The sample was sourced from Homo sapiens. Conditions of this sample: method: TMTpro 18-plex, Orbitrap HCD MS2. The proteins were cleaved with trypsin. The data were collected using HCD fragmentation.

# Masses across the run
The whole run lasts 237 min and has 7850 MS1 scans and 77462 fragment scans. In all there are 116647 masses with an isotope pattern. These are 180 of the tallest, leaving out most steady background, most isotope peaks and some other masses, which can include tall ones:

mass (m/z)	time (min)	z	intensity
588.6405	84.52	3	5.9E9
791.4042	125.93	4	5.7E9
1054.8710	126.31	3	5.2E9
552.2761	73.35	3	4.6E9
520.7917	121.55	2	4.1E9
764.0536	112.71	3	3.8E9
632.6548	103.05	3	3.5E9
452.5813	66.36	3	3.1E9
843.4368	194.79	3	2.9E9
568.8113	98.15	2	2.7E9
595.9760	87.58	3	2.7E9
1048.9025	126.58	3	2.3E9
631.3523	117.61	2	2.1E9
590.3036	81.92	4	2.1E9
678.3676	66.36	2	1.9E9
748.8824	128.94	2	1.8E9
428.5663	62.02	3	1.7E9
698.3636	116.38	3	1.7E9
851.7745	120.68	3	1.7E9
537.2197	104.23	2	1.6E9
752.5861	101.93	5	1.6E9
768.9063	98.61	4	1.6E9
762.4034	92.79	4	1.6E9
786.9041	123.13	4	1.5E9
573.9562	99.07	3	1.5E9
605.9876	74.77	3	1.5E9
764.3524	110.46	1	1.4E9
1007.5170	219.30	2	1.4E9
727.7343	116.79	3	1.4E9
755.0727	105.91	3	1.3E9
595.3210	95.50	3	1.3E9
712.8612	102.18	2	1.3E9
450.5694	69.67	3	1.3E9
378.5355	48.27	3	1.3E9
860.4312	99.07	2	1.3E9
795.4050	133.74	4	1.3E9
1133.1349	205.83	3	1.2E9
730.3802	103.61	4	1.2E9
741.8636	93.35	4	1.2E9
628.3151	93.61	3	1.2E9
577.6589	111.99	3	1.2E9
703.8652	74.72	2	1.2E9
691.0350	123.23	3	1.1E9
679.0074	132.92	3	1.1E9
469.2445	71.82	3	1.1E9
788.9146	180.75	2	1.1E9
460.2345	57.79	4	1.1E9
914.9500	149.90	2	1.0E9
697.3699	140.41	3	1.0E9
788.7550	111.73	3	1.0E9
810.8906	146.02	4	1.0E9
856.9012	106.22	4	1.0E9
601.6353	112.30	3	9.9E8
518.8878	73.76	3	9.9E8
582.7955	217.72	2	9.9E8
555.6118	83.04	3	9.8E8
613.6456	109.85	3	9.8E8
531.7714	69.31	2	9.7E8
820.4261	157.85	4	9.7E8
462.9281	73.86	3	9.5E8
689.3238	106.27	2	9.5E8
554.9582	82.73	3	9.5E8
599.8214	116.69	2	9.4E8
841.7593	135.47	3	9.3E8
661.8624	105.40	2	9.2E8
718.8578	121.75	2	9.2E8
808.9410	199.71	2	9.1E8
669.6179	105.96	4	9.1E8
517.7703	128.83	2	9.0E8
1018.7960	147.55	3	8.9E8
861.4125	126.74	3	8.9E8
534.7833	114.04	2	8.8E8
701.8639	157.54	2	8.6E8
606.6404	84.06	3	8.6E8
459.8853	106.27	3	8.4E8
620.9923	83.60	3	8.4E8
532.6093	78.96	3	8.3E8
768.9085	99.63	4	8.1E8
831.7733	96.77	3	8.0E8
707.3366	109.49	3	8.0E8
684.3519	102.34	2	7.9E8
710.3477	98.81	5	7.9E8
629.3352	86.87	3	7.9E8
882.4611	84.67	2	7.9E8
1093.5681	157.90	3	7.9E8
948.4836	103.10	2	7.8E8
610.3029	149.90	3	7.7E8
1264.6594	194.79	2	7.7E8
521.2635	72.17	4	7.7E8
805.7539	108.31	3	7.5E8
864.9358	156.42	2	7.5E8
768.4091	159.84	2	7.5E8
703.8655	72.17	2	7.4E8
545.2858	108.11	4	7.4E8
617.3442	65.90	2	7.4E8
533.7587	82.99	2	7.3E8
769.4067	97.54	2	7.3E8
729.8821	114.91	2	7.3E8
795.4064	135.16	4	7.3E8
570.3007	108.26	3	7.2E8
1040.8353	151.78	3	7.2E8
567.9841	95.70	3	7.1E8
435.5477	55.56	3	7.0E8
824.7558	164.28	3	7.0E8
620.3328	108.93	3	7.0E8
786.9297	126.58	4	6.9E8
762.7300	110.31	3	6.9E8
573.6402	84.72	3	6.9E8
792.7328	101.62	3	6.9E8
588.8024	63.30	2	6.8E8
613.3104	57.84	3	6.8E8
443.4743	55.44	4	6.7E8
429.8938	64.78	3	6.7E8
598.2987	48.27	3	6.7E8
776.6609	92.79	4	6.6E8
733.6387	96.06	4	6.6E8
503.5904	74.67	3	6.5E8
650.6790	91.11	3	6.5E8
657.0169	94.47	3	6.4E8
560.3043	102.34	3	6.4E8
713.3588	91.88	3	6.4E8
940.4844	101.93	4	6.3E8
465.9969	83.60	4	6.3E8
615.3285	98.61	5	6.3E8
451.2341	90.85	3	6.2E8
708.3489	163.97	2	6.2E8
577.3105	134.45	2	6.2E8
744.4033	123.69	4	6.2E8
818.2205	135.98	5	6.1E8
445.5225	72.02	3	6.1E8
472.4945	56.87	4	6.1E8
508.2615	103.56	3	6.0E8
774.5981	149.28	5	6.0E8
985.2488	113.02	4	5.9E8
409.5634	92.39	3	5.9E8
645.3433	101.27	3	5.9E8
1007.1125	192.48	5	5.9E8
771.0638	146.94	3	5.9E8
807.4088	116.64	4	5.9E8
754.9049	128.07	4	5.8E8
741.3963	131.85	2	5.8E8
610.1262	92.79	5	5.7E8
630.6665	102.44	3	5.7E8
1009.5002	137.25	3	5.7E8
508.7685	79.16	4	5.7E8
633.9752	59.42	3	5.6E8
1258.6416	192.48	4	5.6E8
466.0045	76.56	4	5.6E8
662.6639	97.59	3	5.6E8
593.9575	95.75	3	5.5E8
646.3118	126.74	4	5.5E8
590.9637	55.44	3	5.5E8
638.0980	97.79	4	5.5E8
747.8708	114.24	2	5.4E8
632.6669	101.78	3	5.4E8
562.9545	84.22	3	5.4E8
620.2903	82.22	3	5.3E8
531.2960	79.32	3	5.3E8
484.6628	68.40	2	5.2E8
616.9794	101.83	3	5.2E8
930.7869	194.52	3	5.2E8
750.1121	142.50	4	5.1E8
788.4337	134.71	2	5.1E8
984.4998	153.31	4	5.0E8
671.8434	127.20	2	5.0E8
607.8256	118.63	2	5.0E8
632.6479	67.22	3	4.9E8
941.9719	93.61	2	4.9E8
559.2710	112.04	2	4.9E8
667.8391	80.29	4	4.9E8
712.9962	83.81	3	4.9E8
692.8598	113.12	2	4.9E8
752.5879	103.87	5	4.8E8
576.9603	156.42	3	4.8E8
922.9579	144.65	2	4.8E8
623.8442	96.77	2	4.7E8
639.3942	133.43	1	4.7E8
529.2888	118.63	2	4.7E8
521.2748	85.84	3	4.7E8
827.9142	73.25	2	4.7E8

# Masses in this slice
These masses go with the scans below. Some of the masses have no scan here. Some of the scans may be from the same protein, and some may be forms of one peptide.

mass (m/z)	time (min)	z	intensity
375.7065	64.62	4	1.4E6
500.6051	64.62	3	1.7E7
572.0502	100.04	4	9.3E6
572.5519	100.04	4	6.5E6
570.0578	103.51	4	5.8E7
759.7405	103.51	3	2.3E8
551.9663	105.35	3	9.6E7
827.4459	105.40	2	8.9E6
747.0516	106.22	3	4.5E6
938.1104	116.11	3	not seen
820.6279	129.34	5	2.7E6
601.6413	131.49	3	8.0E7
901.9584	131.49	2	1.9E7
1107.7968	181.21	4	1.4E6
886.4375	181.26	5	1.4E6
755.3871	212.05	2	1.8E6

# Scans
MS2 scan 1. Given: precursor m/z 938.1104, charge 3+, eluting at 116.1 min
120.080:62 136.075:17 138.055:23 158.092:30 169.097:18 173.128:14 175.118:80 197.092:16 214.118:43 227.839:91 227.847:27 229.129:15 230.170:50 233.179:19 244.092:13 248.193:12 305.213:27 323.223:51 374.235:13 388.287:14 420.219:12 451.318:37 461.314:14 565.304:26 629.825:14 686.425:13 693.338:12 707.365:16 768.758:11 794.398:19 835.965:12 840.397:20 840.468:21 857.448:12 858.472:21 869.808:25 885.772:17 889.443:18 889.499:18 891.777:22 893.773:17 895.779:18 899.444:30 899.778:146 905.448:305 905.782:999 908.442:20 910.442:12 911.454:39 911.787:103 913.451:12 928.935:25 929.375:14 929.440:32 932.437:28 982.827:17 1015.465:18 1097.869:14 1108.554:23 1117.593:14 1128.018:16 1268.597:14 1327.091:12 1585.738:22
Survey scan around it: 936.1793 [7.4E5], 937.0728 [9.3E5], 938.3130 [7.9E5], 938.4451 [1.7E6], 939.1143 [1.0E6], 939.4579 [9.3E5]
Match: [+304.2071]-RGVS[+79.9663]GDRDENSFSLNSSISSSAR
Confidence in the match: high
Annotated peaks: 175.118 -> y1 +R; 420.219 -> y4 +SSA; 707.365 -> y7 +SIS; 794.398 -> y8 +S; 908.442 -> y9 +N; 1108.554 -> y11 +SL; 1585.738 -> y15; 928.935 -> y17²⁺ +RD; 461.314 -> b1 +[+304.2071]-R; 158.092 -> y1-NH3; 229.129 -> y2-NH3; 686.425 -> b4-H3PO4; 858.472 -> b6-H3PO4; 565.304 -> b8-H3PO4²⁺; 629.825 -> b9-H3PO4²⁺; 905.448 -> prec-H3PO4³⁺; 932.437 -> prec-NH3³⁺; 120.080 -> imm. F; 305.213 -> whole tag; 929.440 -> y17²⁺ iso1

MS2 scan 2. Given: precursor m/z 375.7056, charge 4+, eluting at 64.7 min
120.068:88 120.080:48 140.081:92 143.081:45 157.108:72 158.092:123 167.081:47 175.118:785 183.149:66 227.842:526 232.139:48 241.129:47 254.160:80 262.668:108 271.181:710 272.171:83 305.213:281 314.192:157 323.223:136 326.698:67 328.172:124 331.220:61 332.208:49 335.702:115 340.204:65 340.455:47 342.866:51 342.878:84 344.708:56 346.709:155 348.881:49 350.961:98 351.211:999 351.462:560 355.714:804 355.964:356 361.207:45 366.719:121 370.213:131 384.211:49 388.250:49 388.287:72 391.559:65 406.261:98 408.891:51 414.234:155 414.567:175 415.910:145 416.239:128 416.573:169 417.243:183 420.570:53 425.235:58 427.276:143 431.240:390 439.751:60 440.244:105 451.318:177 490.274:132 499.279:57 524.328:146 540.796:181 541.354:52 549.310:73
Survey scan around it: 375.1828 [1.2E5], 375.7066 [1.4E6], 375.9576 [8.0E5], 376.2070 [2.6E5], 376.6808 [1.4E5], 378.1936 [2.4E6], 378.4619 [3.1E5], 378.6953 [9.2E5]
Match: [+304.2071]-TTRS[+79.9663]EPIRR
Confidence in the match: high
Annotated peaks: 175.118 -> y1 +R; 331.220 -> y2 +R; 541.354 -> y4 +PI; 271.181 -> y4²⁺; 335.702 -> y5²⁺ +E; 406.261 -> b1 +[+304.2071]-T; 332.208 -> b3²⁺ +TR; 157.108 -> y1-H2O; 158.092 -> y1-NH3; 314.192 -> y2-NH3; 427.276 -> y3-NH3; 524.328 -> y4-NH3; 262.668 -> y4-NH3²⁺; 326.698 -> y5-H2O²⁺; 370.213 -> y6-H3PO4²⁺; 366.719 -> b4-H3PO4²⁺; 431.240 -> b5-H3PO4²⁺; 351.211 -> prec-H3PO4⁴⁺; 305.213 -> whole tag; 351.462 -> prec-H3PO4⁴⁺ iso1

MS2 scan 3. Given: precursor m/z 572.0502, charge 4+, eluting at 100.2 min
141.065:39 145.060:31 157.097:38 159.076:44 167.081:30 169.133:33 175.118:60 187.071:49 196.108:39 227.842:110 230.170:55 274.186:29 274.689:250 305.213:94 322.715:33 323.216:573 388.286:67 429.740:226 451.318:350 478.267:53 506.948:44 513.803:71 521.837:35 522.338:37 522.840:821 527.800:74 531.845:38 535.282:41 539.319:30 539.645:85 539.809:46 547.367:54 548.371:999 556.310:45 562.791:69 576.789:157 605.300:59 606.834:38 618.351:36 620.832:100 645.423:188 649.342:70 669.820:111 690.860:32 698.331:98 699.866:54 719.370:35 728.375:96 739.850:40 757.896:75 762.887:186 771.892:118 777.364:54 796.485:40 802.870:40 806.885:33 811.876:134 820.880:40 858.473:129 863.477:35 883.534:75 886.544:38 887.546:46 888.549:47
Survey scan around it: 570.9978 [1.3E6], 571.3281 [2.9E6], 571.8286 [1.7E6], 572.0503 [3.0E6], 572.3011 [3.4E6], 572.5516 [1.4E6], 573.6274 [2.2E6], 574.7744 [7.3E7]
Match: [+304.2071]-SRSPGS[+79.9663]PVGEGTGSPPK[+304.2071]
Confidence in the match: low
Other contenders: [+304.2071]-SRS[+79.9663]PGSPVGEGTGSPPK[+304.2071], very low
These differ only in where the modification sits.
Annotated peaks, assuming the first: 451.318 -> y1 +K[+304.2071]; 548.371 -> y2 +P; 274.689 -> y2²⁺; 645.423 -> y3 +P; 323.216 -> y3²⁺; 576.789 -> b8²⁺; 605.300 -> b9²⁺ +G; 669.820 -> b10²⁺ +E; 698.331 -> b11²⁺ +G; 777.364 -> b13²⁺ +TG; 820.880 -> b14²⁺ +S; 618.351 -> b3-NH3; 858.473 -> b6-H3PO4; 429.740 -> b6-H3PO4²⁺; 478.267 -> b7-H3PO4²⁺; 527.800 -> b8-H3PO4²⁺; 556.310 -> b9-H3PO4²⁺; 620.832 -> b10-H3PO4²⁺; 649.342 -> b11-H3PO4²⁺; 699.866 -> b12-H3PO4²⁺; 739.850 -> b12-H2O²⁺; 728.375 -> b13-H3PO4²⁺; 771.892 -> b14-H3PO4²⁺; 811.876 -> b14-H2O²⁺; 141.065 -> internal-GT-H2O; 145.060 -> internal-GS; 157.097 -> internal-VG; 159.076 -> internal-GT; 187.071 -> internal-GE; 305.213 -> whole tag

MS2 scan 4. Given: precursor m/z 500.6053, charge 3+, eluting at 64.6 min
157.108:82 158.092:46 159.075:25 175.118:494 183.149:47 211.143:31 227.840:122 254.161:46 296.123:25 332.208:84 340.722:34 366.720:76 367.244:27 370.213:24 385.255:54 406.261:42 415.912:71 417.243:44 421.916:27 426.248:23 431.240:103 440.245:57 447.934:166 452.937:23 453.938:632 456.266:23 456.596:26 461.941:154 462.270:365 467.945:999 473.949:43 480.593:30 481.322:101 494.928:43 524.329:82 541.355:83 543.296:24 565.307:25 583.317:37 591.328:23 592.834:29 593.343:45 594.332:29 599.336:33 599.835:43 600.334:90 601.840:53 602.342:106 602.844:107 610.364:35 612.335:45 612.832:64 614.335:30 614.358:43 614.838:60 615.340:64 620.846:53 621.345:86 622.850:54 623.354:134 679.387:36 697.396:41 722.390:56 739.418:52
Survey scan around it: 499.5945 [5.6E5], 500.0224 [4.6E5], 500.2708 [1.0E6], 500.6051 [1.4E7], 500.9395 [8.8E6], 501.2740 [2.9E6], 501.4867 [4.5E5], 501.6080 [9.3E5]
The same neutral mass as scan 2, in a different charge state and at about the same time. The peaks in common include scan 2's b1, b3²⁺, y1 and y4.
Match: [+304.2071]-TTRS[+79.9663]EPIRR
Confidence in the match: high
Annotated peaks: 175.118 -> y1 +R; 541.355 -> y4 +PIR; 406.261 -> b1 +[+304.2071]-T; 332.208 -> b3²⁺ +TR; 157.108 -> y1-H2O; 158.092 -> y1-NH3; 524.329 -> y4-NH3; 739.418 -> y6-H3PO4; 370.213 -> y6-H3PO4²⁺; 366.720 -> b4-H3PO4²⁺; 431.240 -> b5-H3PO4²⁺; 614.358 -> b8-H3PO4²⁺; 467.945 -> prec-H3PO4³⁺; 494.928 -> prec-NH3³⁺; 367.244 -> internal-PIR

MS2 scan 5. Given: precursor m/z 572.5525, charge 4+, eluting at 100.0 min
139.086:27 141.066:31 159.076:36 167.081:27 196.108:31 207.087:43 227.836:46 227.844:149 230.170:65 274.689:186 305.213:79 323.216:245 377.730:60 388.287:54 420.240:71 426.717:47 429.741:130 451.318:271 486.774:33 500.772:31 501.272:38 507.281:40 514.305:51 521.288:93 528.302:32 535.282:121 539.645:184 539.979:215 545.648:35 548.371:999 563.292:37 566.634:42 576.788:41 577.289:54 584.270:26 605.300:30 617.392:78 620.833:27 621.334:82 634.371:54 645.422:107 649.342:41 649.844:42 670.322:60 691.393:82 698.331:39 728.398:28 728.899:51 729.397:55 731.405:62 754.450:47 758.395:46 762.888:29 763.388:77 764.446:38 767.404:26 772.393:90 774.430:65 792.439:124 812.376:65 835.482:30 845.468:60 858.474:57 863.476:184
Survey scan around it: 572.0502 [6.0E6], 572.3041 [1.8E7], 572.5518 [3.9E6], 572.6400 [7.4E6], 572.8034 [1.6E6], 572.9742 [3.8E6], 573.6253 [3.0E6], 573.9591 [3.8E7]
Match: [+304.2071]-SRSPGS[+79.9663]PVGEGTGSPPK[+304.2071] isolated at M+2
Confidence in the match: fairly high
Other contenders: [+304.2071]-SRS[+79.9663]PGSPVGEGTGSPPK[+304.2071] isolated at M+2, very low
These differ only in where the modification sits.
Annotated peaks, assuming the first: 451.318 -> y1 +K[+304.2071]; 548.371 -> y2 +P; 274.689 -> y2²⁺; 645.422 -> y3 +P; 323.216 -> y3²⁺; 576.788 -> b8²⁺; 605.300 -> b9²⁺ +G; 698.331 -> b11²⁺ +EG; 858.474 -> b6-H3PO4; 429.741 -> b6-H3PO4²⁺; 620.833 -> b10-H3PO4²⁺; 649.342 -> b11-H3PO4²⁺; 141.066 -> internal-GT-H2O; 159.076 -> internal-GT; 305.213 -> whole tag; 577.289 -> b8²⁺ iso1; 621.334 -> b10-H3PO4²⁺ iso1; 649.844 -> b11-H3PO4²⁺ iso1

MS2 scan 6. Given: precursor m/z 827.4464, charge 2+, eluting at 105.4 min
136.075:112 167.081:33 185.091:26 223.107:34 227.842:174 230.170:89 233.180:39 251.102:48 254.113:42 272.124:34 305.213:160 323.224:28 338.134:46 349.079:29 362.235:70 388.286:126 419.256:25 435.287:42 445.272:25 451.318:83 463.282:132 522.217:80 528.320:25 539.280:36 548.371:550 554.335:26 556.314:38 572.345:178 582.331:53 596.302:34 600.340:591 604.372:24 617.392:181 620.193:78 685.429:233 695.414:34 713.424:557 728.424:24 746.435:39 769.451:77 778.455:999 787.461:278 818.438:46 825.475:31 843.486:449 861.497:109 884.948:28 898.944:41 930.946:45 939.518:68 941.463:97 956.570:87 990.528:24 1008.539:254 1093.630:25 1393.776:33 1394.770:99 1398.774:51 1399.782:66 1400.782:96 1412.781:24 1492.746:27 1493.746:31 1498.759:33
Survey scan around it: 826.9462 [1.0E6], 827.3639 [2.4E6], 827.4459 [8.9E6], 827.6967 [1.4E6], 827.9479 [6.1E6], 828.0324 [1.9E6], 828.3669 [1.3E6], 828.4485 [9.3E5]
Match: [+304.2071]-GTHLPES[+79.9663]PK[+304.2071]
Confidence in the match: high
Annotated peaks: 451.318 -> y1 +K[+304.2071]; 548.371 -> y2 +P; 941.463 -> y5 +PES[+79.9663]; 596.302 -> y7²⁺ +HL; 362.235 -> b1 +[+304.2071]-G; 463.282 -> b2 +T; 600.340 -> b3 +H; 713.424 -> b4 +L; 939.518 -> b6 +PE; 617.392 -> y3-H3PO4; 746.435 -> y4-H3PO4; 843.486 -> y5-H3PO4; 956.570 -> y6-H3PO4; 1093.630 -> y7-H3PO4; 445.272 -> b2-H2O; 582.331 -> b3-H2O; 695.414 -> b4-H2O; 1008.539 -> b7-H3PO4; 435.287 -> a2; 572.345 -> a3; 685.429 -> a4; 778.455 -> prec-H3PO4²⁺; 818.438 -> prec-H2O²⁺; 305.213 -> whole tag

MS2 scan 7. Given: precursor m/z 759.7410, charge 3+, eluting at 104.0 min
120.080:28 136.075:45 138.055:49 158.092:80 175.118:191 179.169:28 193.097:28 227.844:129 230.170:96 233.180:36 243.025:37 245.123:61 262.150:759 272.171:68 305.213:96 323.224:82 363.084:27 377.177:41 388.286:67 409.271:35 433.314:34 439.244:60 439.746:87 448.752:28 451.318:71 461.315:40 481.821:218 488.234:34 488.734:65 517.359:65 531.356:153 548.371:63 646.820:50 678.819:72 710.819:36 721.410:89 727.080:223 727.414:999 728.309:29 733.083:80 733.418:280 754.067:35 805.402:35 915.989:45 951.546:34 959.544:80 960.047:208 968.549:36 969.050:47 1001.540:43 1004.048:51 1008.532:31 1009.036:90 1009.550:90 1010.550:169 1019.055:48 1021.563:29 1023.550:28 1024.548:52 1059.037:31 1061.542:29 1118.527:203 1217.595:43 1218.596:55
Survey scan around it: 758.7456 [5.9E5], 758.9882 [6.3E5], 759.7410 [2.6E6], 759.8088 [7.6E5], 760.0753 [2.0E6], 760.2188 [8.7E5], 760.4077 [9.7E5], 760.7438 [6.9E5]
Match: [+304.2071]-RK[+304.2071]S[+79.9663]VPSETVVEDSR
Confidence in the match: high
Annotated peaks: 175.118 -> y1 +R; 262.150 -> y2 +S; 377.177 -> y3 +D; 805.402 -> y7; 1118.527 -> y10 +PSE; 1217.595 -> y11 +V; 461.315 -> b1 +[+304.2071]-R; 1008.532 -> b12²⁺; 158.092 -> y1-NH3; 245.123 -> y2-NH3; 481.821 -> b3-H3PO4²⁺; 531.356 -> b4-H3PO4²⁺; 959.544 -> b12-H3PO4²⁺; 433.314 -> a1; 727.080 -> prec-H3PO4³⁺; 754.067 -> prec-NH3³⁺; 305.213 -> whole tag; 1218.596 -> y11 iso1

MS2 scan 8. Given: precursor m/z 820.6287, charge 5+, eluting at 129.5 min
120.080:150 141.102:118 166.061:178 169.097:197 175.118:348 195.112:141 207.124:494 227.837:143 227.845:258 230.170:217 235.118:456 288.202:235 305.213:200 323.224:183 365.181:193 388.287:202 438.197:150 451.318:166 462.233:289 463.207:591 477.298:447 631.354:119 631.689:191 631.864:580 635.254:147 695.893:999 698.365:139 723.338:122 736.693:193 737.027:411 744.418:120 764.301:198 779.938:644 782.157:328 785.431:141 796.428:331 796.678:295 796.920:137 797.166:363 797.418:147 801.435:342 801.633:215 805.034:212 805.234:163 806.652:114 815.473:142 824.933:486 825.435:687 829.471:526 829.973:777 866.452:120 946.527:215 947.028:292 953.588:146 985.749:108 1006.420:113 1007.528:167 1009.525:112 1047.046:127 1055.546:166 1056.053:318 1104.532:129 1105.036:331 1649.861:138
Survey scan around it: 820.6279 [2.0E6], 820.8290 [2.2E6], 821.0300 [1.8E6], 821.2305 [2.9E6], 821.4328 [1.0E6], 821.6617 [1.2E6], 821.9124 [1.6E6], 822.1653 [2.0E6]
Match: [+304.2071]-EK[+304.2071]SPPDQPAVPHPPPST[+79.9663]PIK[+304.2071]LEEGDGC[+57.0215]AR
Confidence in the match: fairly high
Annotated peaks: 175.118 -> y1 +R; 463.207 -> y4 +GC[+57.0215]A; 635.254 -> y6 +GD; 764.301 -> y7 +E; 1006.420 -> y9 +LE; 824.933 -> y12²⁺ +PIK[+304.2071]; 1104.532 -> y17²⁺; 736.693 -> y17³⁺; 953.588 -> b3 +[+304.2071]-EK[+304.2071]S; 477.298 -> b3²⁺; 631.864 -> b6²⁺ +PPD; 695.893 -> b7²⁺ +Q; 744.418 -> b8²⁺ +P; 779.938 -> b9²⁺ +A; 829.471 -> b10²⁺ +V; 946.527 -> b12²⁺ +PH; 631.354 -> b12³⁺; 866.452 -> y13-H3PO4²⁺; 1055.546 -> y17-H3PO4²⁺; 438.197 -> internal-PPDQ; 305.213 -> whole tag; 631.689 -> b12³⁺ iso1; 737.027 -> y17³⁺ iso1; 825.435 -> y12²⁺ iso1; 829.973 -> b10²⁺ iso1; 947.028 -> b12²⁺ iso1; 1056.053 -> y17-H3PO4²⁺ iso1; 1105.036 -> y17²⁺ iso1

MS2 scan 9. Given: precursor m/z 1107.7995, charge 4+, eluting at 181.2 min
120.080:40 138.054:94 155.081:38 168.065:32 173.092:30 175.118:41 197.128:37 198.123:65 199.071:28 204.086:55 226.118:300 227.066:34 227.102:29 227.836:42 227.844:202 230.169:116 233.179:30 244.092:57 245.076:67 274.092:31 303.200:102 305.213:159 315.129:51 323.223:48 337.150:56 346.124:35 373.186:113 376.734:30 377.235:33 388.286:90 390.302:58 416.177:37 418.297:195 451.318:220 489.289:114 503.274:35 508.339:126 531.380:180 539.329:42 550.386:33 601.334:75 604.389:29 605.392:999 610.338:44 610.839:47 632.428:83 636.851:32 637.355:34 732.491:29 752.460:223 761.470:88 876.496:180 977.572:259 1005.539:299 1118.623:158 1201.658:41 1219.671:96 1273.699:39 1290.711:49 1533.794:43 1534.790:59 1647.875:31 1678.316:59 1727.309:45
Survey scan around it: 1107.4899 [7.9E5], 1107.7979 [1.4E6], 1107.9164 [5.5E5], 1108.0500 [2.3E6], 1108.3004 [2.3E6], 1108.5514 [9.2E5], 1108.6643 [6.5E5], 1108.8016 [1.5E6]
Match: [+304.2071]-IITEDELTAQDITEC[+57.0215]NSNK[+304.2071]ENS[+79.9663]EQPQFPGK[+304.2071]
Confidence in the match: low
Other contenders: [+304.2071]-IITEDELTAQDITEC[+57.0215]NS[+79.9663]NK[+304.2071]ENSEQPQFPGK[+304.2071], very low; [+304.2071]-IITEDELTAQDIT[+79.9663]EC[+57.0215]NSNK[+304.2071]ENSEQPQFPGK[+304.2071], very low
These differ only in where the modification sits.
Annotated peaks, assuming the first: 451.318 -> y1 +K[+304.2071]; 508.339 -> y2 +G; 605.392 -> y3 +P; 303.200 -> y3²⁺; 752.460 -> y4 +F; 376.734 -> y4²⁺; 977.572 -> y6 +PQ; 489.289 -> y6²⁺; 418.297 -> b1 +[+304.2071]-I; 531.380 -> b2 +I; 632.428 -> b3 +T; 761.470 -> b4 +E; 876.496 -> b5 +D; 1005.539 -> b6 +E; 1118.623 -> b7 +L; 1219.671 -> b8 +T; 1290.711 -> b9 +A; 1533.794 -> b11 +QD; 1201.658 -> b8-H2O; 390.302 -> a1; 155.081 -> internal-PG; 173.092 -> internal-TA; 198.123 -> internal-QP-CO; 226.118 -> internal-QP; 227.066 -> internal-ED-H2O; 244.092 -> internal-QD; 245.076 -> internal-ED; 315.129 -> internal-AQD; 346.124 -> internal-TED; 373.186 -> internal-PQF; 416.177 -> internal-TAQD; 120.080 -> imm. F; 305.213 -> whole tag; 1534.790 -> b11 iso1

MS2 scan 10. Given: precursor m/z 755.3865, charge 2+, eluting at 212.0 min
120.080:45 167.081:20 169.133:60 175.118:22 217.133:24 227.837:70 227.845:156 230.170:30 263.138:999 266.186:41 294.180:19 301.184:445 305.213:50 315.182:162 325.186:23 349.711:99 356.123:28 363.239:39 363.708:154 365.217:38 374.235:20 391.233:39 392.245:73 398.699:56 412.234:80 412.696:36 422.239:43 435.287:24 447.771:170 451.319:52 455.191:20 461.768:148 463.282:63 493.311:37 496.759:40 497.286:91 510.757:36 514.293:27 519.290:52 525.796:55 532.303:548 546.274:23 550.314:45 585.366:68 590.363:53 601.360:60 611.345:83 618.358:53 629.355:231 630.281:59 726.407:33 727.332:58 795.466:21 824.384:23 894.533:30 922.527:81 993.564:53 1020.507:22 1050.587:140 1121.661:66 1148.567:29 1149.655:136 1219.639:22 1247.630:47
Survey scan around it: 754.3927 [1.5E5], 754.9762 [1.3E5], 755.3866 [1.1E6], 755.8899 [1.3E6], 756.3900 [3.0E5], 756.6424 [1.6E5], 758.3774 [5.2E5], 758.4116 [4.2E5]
Match: not identified

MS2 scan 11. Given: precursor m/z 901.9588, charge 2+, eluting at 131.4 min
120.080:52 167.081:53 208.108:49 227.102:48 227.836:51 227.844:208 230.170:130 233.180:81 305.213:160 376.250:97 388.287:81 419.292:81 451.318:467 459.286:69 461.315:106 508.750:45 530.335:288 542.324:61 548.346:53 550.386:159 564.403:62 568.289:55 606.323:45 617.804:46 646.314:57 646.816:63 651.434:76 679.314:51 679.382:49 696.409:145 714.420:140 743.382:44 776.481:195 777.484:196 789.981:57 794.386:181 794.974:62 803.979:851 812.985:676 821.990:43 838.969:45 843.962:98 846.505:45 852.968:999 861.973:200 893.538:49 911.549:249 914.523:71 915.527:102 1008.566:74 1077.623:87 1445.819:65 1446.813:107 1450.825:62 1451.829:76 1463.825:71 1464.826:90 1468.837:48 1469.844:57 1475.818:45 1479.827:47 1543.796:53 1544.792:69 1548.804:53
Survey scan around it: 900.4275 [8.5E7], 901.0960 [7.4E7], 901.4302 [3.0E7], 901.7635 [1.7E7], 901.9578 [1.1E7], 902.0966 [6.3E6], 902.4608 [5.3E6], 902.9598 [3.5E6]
Match: [+304.2071]-RS[+79.9663]PS[+79.9663]PYSLK[+304.2071]
Confidence in the match: high
Annotated peaks: 451.318 -> y1 +K[+304.2071]; 564.403 -> y2 +L; 651.434 -> y3 +S; 911.549 -> y5 +PY; 461.315 -> b1 +[+304.2071]-R; 893.538 -> y5-H2O; 1077.623 -> y7-H3PO4; 530.335 -> b2-H3PO4; 794.386 -> b4-H3PO4; 852.968 -> prec-H3PO4²⁺; 305.213 -> whole tag

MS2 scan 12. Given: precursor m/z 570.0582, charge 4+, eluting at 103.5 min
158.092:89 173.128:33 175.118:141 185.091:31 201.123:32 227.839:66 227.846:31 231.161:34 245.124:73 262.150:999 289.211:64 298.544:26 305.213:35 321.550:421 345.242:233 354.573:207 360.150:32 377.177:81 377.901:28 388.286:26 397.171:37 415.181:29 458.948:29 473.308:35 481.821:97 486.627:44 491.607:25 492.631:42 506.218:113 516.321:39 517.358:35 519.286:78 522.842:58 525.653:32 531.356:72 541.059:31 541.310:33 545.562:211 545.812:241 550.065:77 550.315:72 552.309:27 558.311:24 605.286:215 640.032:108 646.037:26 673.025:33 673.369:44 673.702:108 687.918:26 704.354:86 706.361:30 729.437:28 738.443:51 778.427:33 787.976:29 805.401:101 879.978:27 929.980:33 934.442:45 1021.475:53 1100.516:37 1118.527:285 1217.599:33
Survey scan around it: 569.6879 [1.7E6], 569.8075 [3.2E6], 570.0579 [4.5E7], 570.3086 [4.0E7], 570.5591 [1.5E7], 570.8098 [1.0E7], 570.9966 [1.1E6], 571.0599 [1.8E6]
Same neutral mass as scan 7, in a different charge state. Shared peaks include scan 7's y1, y2, y3, y7, y10 and y11.
Match: [+304.2071]-RK[+304.2071]S[+79.9663]VPSETVVEDSR
Confidence in the match: high
Annotated peaks: 175.118 -> y1 +R; 262.150 -> y2 +S; 377.177 -> y3 +D; 506.218 -> y4 +E; 605.286 -> y5 +V; 704.354 -> y6 +V; 805.401 -> y7 +T; 934.442 -> y8 +E; 1021.475 -> y9 +S; 1118.527 -> y10 +P; 1217.599 -> y11 +V; 231.161 -> b1²⁺ +[+304.2071]-R; 298.544 -> b2³⁺ +K[+304.2071]; 491.607 -> b7³⁺; 558.311 -> b9³⁺ +TV; 158.092 -> y1-NH3; 245.124 -> y2-NH3; 360.150 -> y3-NH3; 1100.516 -> y10-H2O; 481.821 -> b3-H3PO4²⁺; 531.356 -> b4-H3PO4²⁺; 687.918 -> b7-H3PO4²⁺; 738.443 -> b8-H3PO4²⁺; 778.427 -> b8-H2O²⁺; 787.976 -> b9-H3PO4²⁺; 545.562 -> prec-H3PO4⁴⁺; 173.128 -> internal-TV-CO; 185.091 -> internal-PS; 201.123 -> internal-TV; 415.181 -> internal-PSET; 305.213 -> whole tag; 545.812 -> prec-H3PO4⁴⁺ iso1

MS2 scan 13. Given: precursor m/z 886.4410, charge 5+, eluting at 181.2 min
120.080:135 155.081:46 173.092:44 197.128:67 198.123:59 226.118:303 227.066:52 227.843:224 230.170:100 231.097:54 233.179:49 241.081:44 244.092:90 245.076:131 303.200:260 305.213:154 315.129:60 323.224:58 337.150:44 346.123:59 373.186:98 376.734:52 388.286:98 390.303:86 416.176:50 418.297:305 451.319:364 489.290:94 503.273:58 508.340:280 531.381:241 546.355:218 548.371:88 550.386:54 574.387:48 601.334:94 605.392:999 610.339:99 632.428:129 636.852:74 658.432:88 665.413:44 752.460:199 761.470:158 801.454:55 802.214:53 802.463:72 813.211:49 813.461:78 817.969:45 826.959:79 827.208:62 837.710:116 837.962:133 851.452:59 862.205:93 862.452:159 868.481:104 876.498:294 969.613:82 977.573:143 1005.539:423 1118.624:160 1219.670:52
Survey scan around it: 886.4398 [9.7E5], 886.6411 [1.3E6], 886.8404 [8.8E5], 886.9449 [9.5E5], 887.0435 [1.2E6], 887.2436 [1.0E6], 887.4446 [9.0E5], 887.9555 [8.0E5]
Match: [+304.2071]-IITEDELTAQDITEC[+57.0215]NSNK[+304.2071]ENS[+79.9663]EQPQFPGK[+304.2071]
Confidence in the match: very low
Other contenders: [+304.2071]-IITEDELTAQDITEC[+57.0215]NS[+79.9663]NK[+304.2071]ENSEQPQFPGK[+304.2071], very low; [+304.2071]-IITEDELTAQDIT[+79.9663]EC[+57.0215]NSNK[+304.2071]ENSEQPQFPGK[+304.2071], very low; [+304.2071]-IITEDELT[+79.9663]AQDITEC[+57.0215]NSNK[+304.2071]ENSEQPQFPGK[+304.2071], very low
These differ only in where the modification sits.
Annotated peaks, assuming the first: 451.319 -> y1 +K[+304.2071]; 508.340 -> y2 +G; 605.392 -> y3 +P; 303.200 -> y3²⁺; 752.460 -> y4 +F; 376.734 -> y4²⁺; 977.573 -> y6 +PQ; 489.290 -> y6²⁺; 418.297 -> b1 +[+304.2071]-I; 531.381 -> b2 +I; 632.428 -> b3 +T; 761.470 -> b4 +E; 876.498 -> b5 +D; 1005.539 -> b6 +E; 1118.624 -> b7 +L; 1219.670 -> b8 +T; 390.303 -> a1; 155.081 -> internal-PG; 173.092 -> internal-TA; 198.123 -> internal-QP-CO; 226.118 -> internal-QP; 227.066 -> internal-ED-H2O; 231.097 -> internal-TE; 244.092 -> internal-QD; 245.076 -> internal-ED; 315.129 -> internal-AQD; 346.123 -> internal-TED; 373.186 -> internal-PQF; 416.176 -> internal-TAQD; 120.080 -> imm. F; 305.213 -> whole tag

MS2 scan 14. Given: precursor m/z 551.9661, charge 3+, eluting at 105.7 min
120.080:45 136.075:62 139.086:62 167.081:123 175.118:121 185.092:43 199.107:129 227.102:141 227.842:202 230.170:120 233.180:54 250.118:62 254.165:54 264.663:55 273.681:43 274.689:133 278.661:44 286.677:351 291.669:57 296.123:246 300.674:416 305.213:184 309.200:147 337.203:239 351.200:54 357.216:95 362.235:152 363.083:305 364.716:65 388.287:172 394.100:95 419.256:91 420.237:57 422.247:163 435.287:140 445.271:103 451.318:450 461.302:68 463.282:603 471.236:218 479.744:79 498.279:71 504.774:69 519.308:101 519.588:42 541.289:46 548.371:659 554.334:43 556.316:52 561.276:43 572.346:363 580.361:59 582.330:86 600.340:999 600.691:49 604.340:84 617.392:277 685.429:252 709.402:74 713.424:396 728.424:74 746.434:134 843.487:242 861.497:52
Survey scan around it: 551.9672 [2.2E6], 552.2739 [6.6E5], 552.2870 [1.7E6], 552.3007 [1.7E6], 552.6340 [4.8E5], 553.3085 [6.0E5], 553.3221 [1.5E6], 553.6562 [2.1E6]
The same neutral mass as scan 6, in a different charge state and at about the same time. Recurring here: that scan's b1, b2, b3, b4, y1 and y2.
Match: [+304.2071]-GTHLPES[+79.9663]PK[+304.2071]
Confidence in the match: high
Annotated peaks: 451.318 -> y1 +K[+304.2071]; 548.371 -> y2 +P; 274.689 -> y2²⁺; 471.236 -> y5²⁺ +PES[+79.9663]; 362.235 -> b1 +[+304.2071]-G; 463.282 -> b2 +T; 600.340 -> b3 +H; 300.674 -> b3²⁺; 713.424 -> b4 +L; 357.216 -> b4²⁺; 617.392 -> y3-H3PO4; 309.200 -> y3-H3PO4²⁺; 746.434 -> y4-H3PO4; 843.487 -> y5-H3PO4; 422.247 -> y5-H3PO4²⁺; 445.271 -> b2-H2O; 582.330 -> b3-H2O; 291.669 -> b3-H2O²⁺; 504.774 -> b7-H3PO4²⁺; 435.287 -> a2; 572.346 -> a3; 685.429 -> a4; 519.308 -> prec-H3PO4³⁺; 199.107 -> internal-PE-CO; 227.102 -> internal-PE; 394.100 -> internal-PES[+79.9663]; 305.213 -> whole tag

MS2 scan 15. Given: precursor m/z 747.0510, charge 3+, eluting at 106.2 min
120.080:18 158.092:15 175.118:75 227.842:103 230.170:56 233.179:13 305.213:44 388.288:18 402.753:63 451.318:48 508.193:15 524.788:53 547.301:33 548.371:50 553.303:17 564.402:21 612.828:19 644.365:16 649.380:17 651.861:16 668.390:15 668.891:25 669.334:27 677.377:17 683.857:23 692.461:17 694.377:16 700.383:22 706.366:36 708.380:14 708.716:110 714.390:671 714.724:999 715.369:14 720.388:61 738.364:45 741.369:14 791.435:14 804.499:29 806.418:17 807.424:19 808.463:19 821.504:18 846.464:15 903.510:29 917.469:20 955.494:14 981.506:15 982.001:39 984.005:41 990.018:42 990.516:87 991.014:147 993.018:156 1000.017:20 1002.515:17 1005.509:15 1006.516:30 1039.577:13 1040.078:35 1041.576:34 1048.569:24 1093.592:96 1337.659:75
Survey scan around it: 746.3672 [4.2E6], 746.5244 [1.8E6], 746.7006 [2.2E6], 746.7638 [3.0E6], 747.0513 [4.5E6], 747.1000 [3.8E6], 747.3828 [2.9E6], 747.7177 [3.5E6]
Match: [+304.2071]-ARFEVADEDK[+304.2071]QS[+79.9663]R
Confidence in the match: fairly high
Annotated peaks: 175.118 -> y1 +R; 808.463 -> b4; 1093.592 -> b7 +VAD; 547.301 -> b7²⁺; 1337.659 -> b9 +ED; 669.334 -> b9²⁺; 158.092 -> y1-NH3; 804.499 -> y4-H3PO4; 402.753 -> y4-H3PO4²⁺; 1048.569 -> y6-H3PO4; 524.788 -> y6-H3PO4²⁺; 791.435 -> b4-NH3; 714.390 -> prec-H3PO4³⁺; 741.369 -> prec-NH3³⁺; 677.377 -> internal-EDK[+304.2071]; 120.080 -> imm. F; 305.213 -> whole tag; 714.724 -> prec-H3PO4³⁺ iso1

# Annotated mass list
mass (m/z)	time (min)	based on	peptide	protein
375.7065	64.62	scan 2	[+304.2071]-TTRS[+79.9663]EPIRR	MAP2
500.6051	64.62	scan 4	[+304.2071]-TTRS[+79.9663]EPIRR	MAP2
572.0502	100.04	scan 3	[+304.2071]-SRSPGS[+79.9663]PVGEGTGSPPK[+304.2071] (site uncertain)	ADD1
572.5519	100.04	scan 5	[+304.2071]-SRSPGS[+79.9663]PVGEGTGSPPK[+304.2071] isolated at M+2 (site uncertain)	ADD1
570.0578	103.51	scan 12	[+304.2071]-RK[+304.2071]S[+79.9663]VPSETVVEDSR	MAP2
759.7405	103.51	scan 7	[+304.2071]-RK[+304.2071]S[+79.9663]VPSETVVEDSR	MAP2
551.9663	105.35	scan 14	[+304.2071]-GTHLPES[+79.9663]PK[+304.2071]	BRPF3
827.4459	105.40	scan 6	[+304.2071]-GTHLPES[+79.9663]PK[+304.2071]	BRPF3
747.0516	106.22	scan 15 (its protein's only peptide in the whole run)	[+304.2071]-ARFEVADEDK[+304.2071]QS[+79.9663]R	TMEM134 (rests on one peptide)
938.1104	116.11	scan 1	[+304.2071]-RGVS[+79.9663]GDRDENSFSLNSSISSSAR	MAP2
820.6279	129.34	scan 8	[+304.2071]-EK[+304.2071]SPPDQPAVPHPPPST[+79.9663]PIK[+304.2071]LEEGDGC[+57.0215]AR	a variant or close relative of ADD1
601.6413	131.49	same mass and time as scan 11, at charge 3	[+304.2071]-RS[+79.9663]PS[+79.9663]PYSLK[+304.2071]	BRPF3
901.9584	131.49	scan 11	[+304.2071]-RS[+79.9663]PS[+79.9663]PYSLK[+304.2071]	BRPF3
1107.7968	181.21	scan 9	[+304.2071]-IITEDELTAQDITEC[+57.0215]NSNK[+304.2071]ENS[+79.9663]EQPQFPGK[+304.2071] (site uncertain)	BRPF3
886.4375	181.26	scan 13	[+304.2071]-IITEDELTAQDITEC[+57.0215]NSNK[+304.2071]ENS[+79.9663]EQPQFPGK[+304.2071] (site uncertain)	BRPF3
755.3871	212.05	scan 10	unlabelled	-

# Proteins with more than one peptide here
- Scans 1, 2, 4, 7 and 12: 3 peptides of Microtubule-associated protein 2 (MAP2, P11137). These scans cover residues 831-844, 1552-1574 and 1576-1584 of its 1827 residues.
- Scans 3, 5 and 8: 2 peptides of Alpha-adducin (ADD1, P35611) or of its close relatives.
- Scans 6, 9, 11, 13 and 14: 3 peptides of Bromodomain and PHD finger-containing protein 3 (BRPF3, Q9ULD4). These scans cover residues 16-24, 60-89 and 707-715 of its 1205 residues.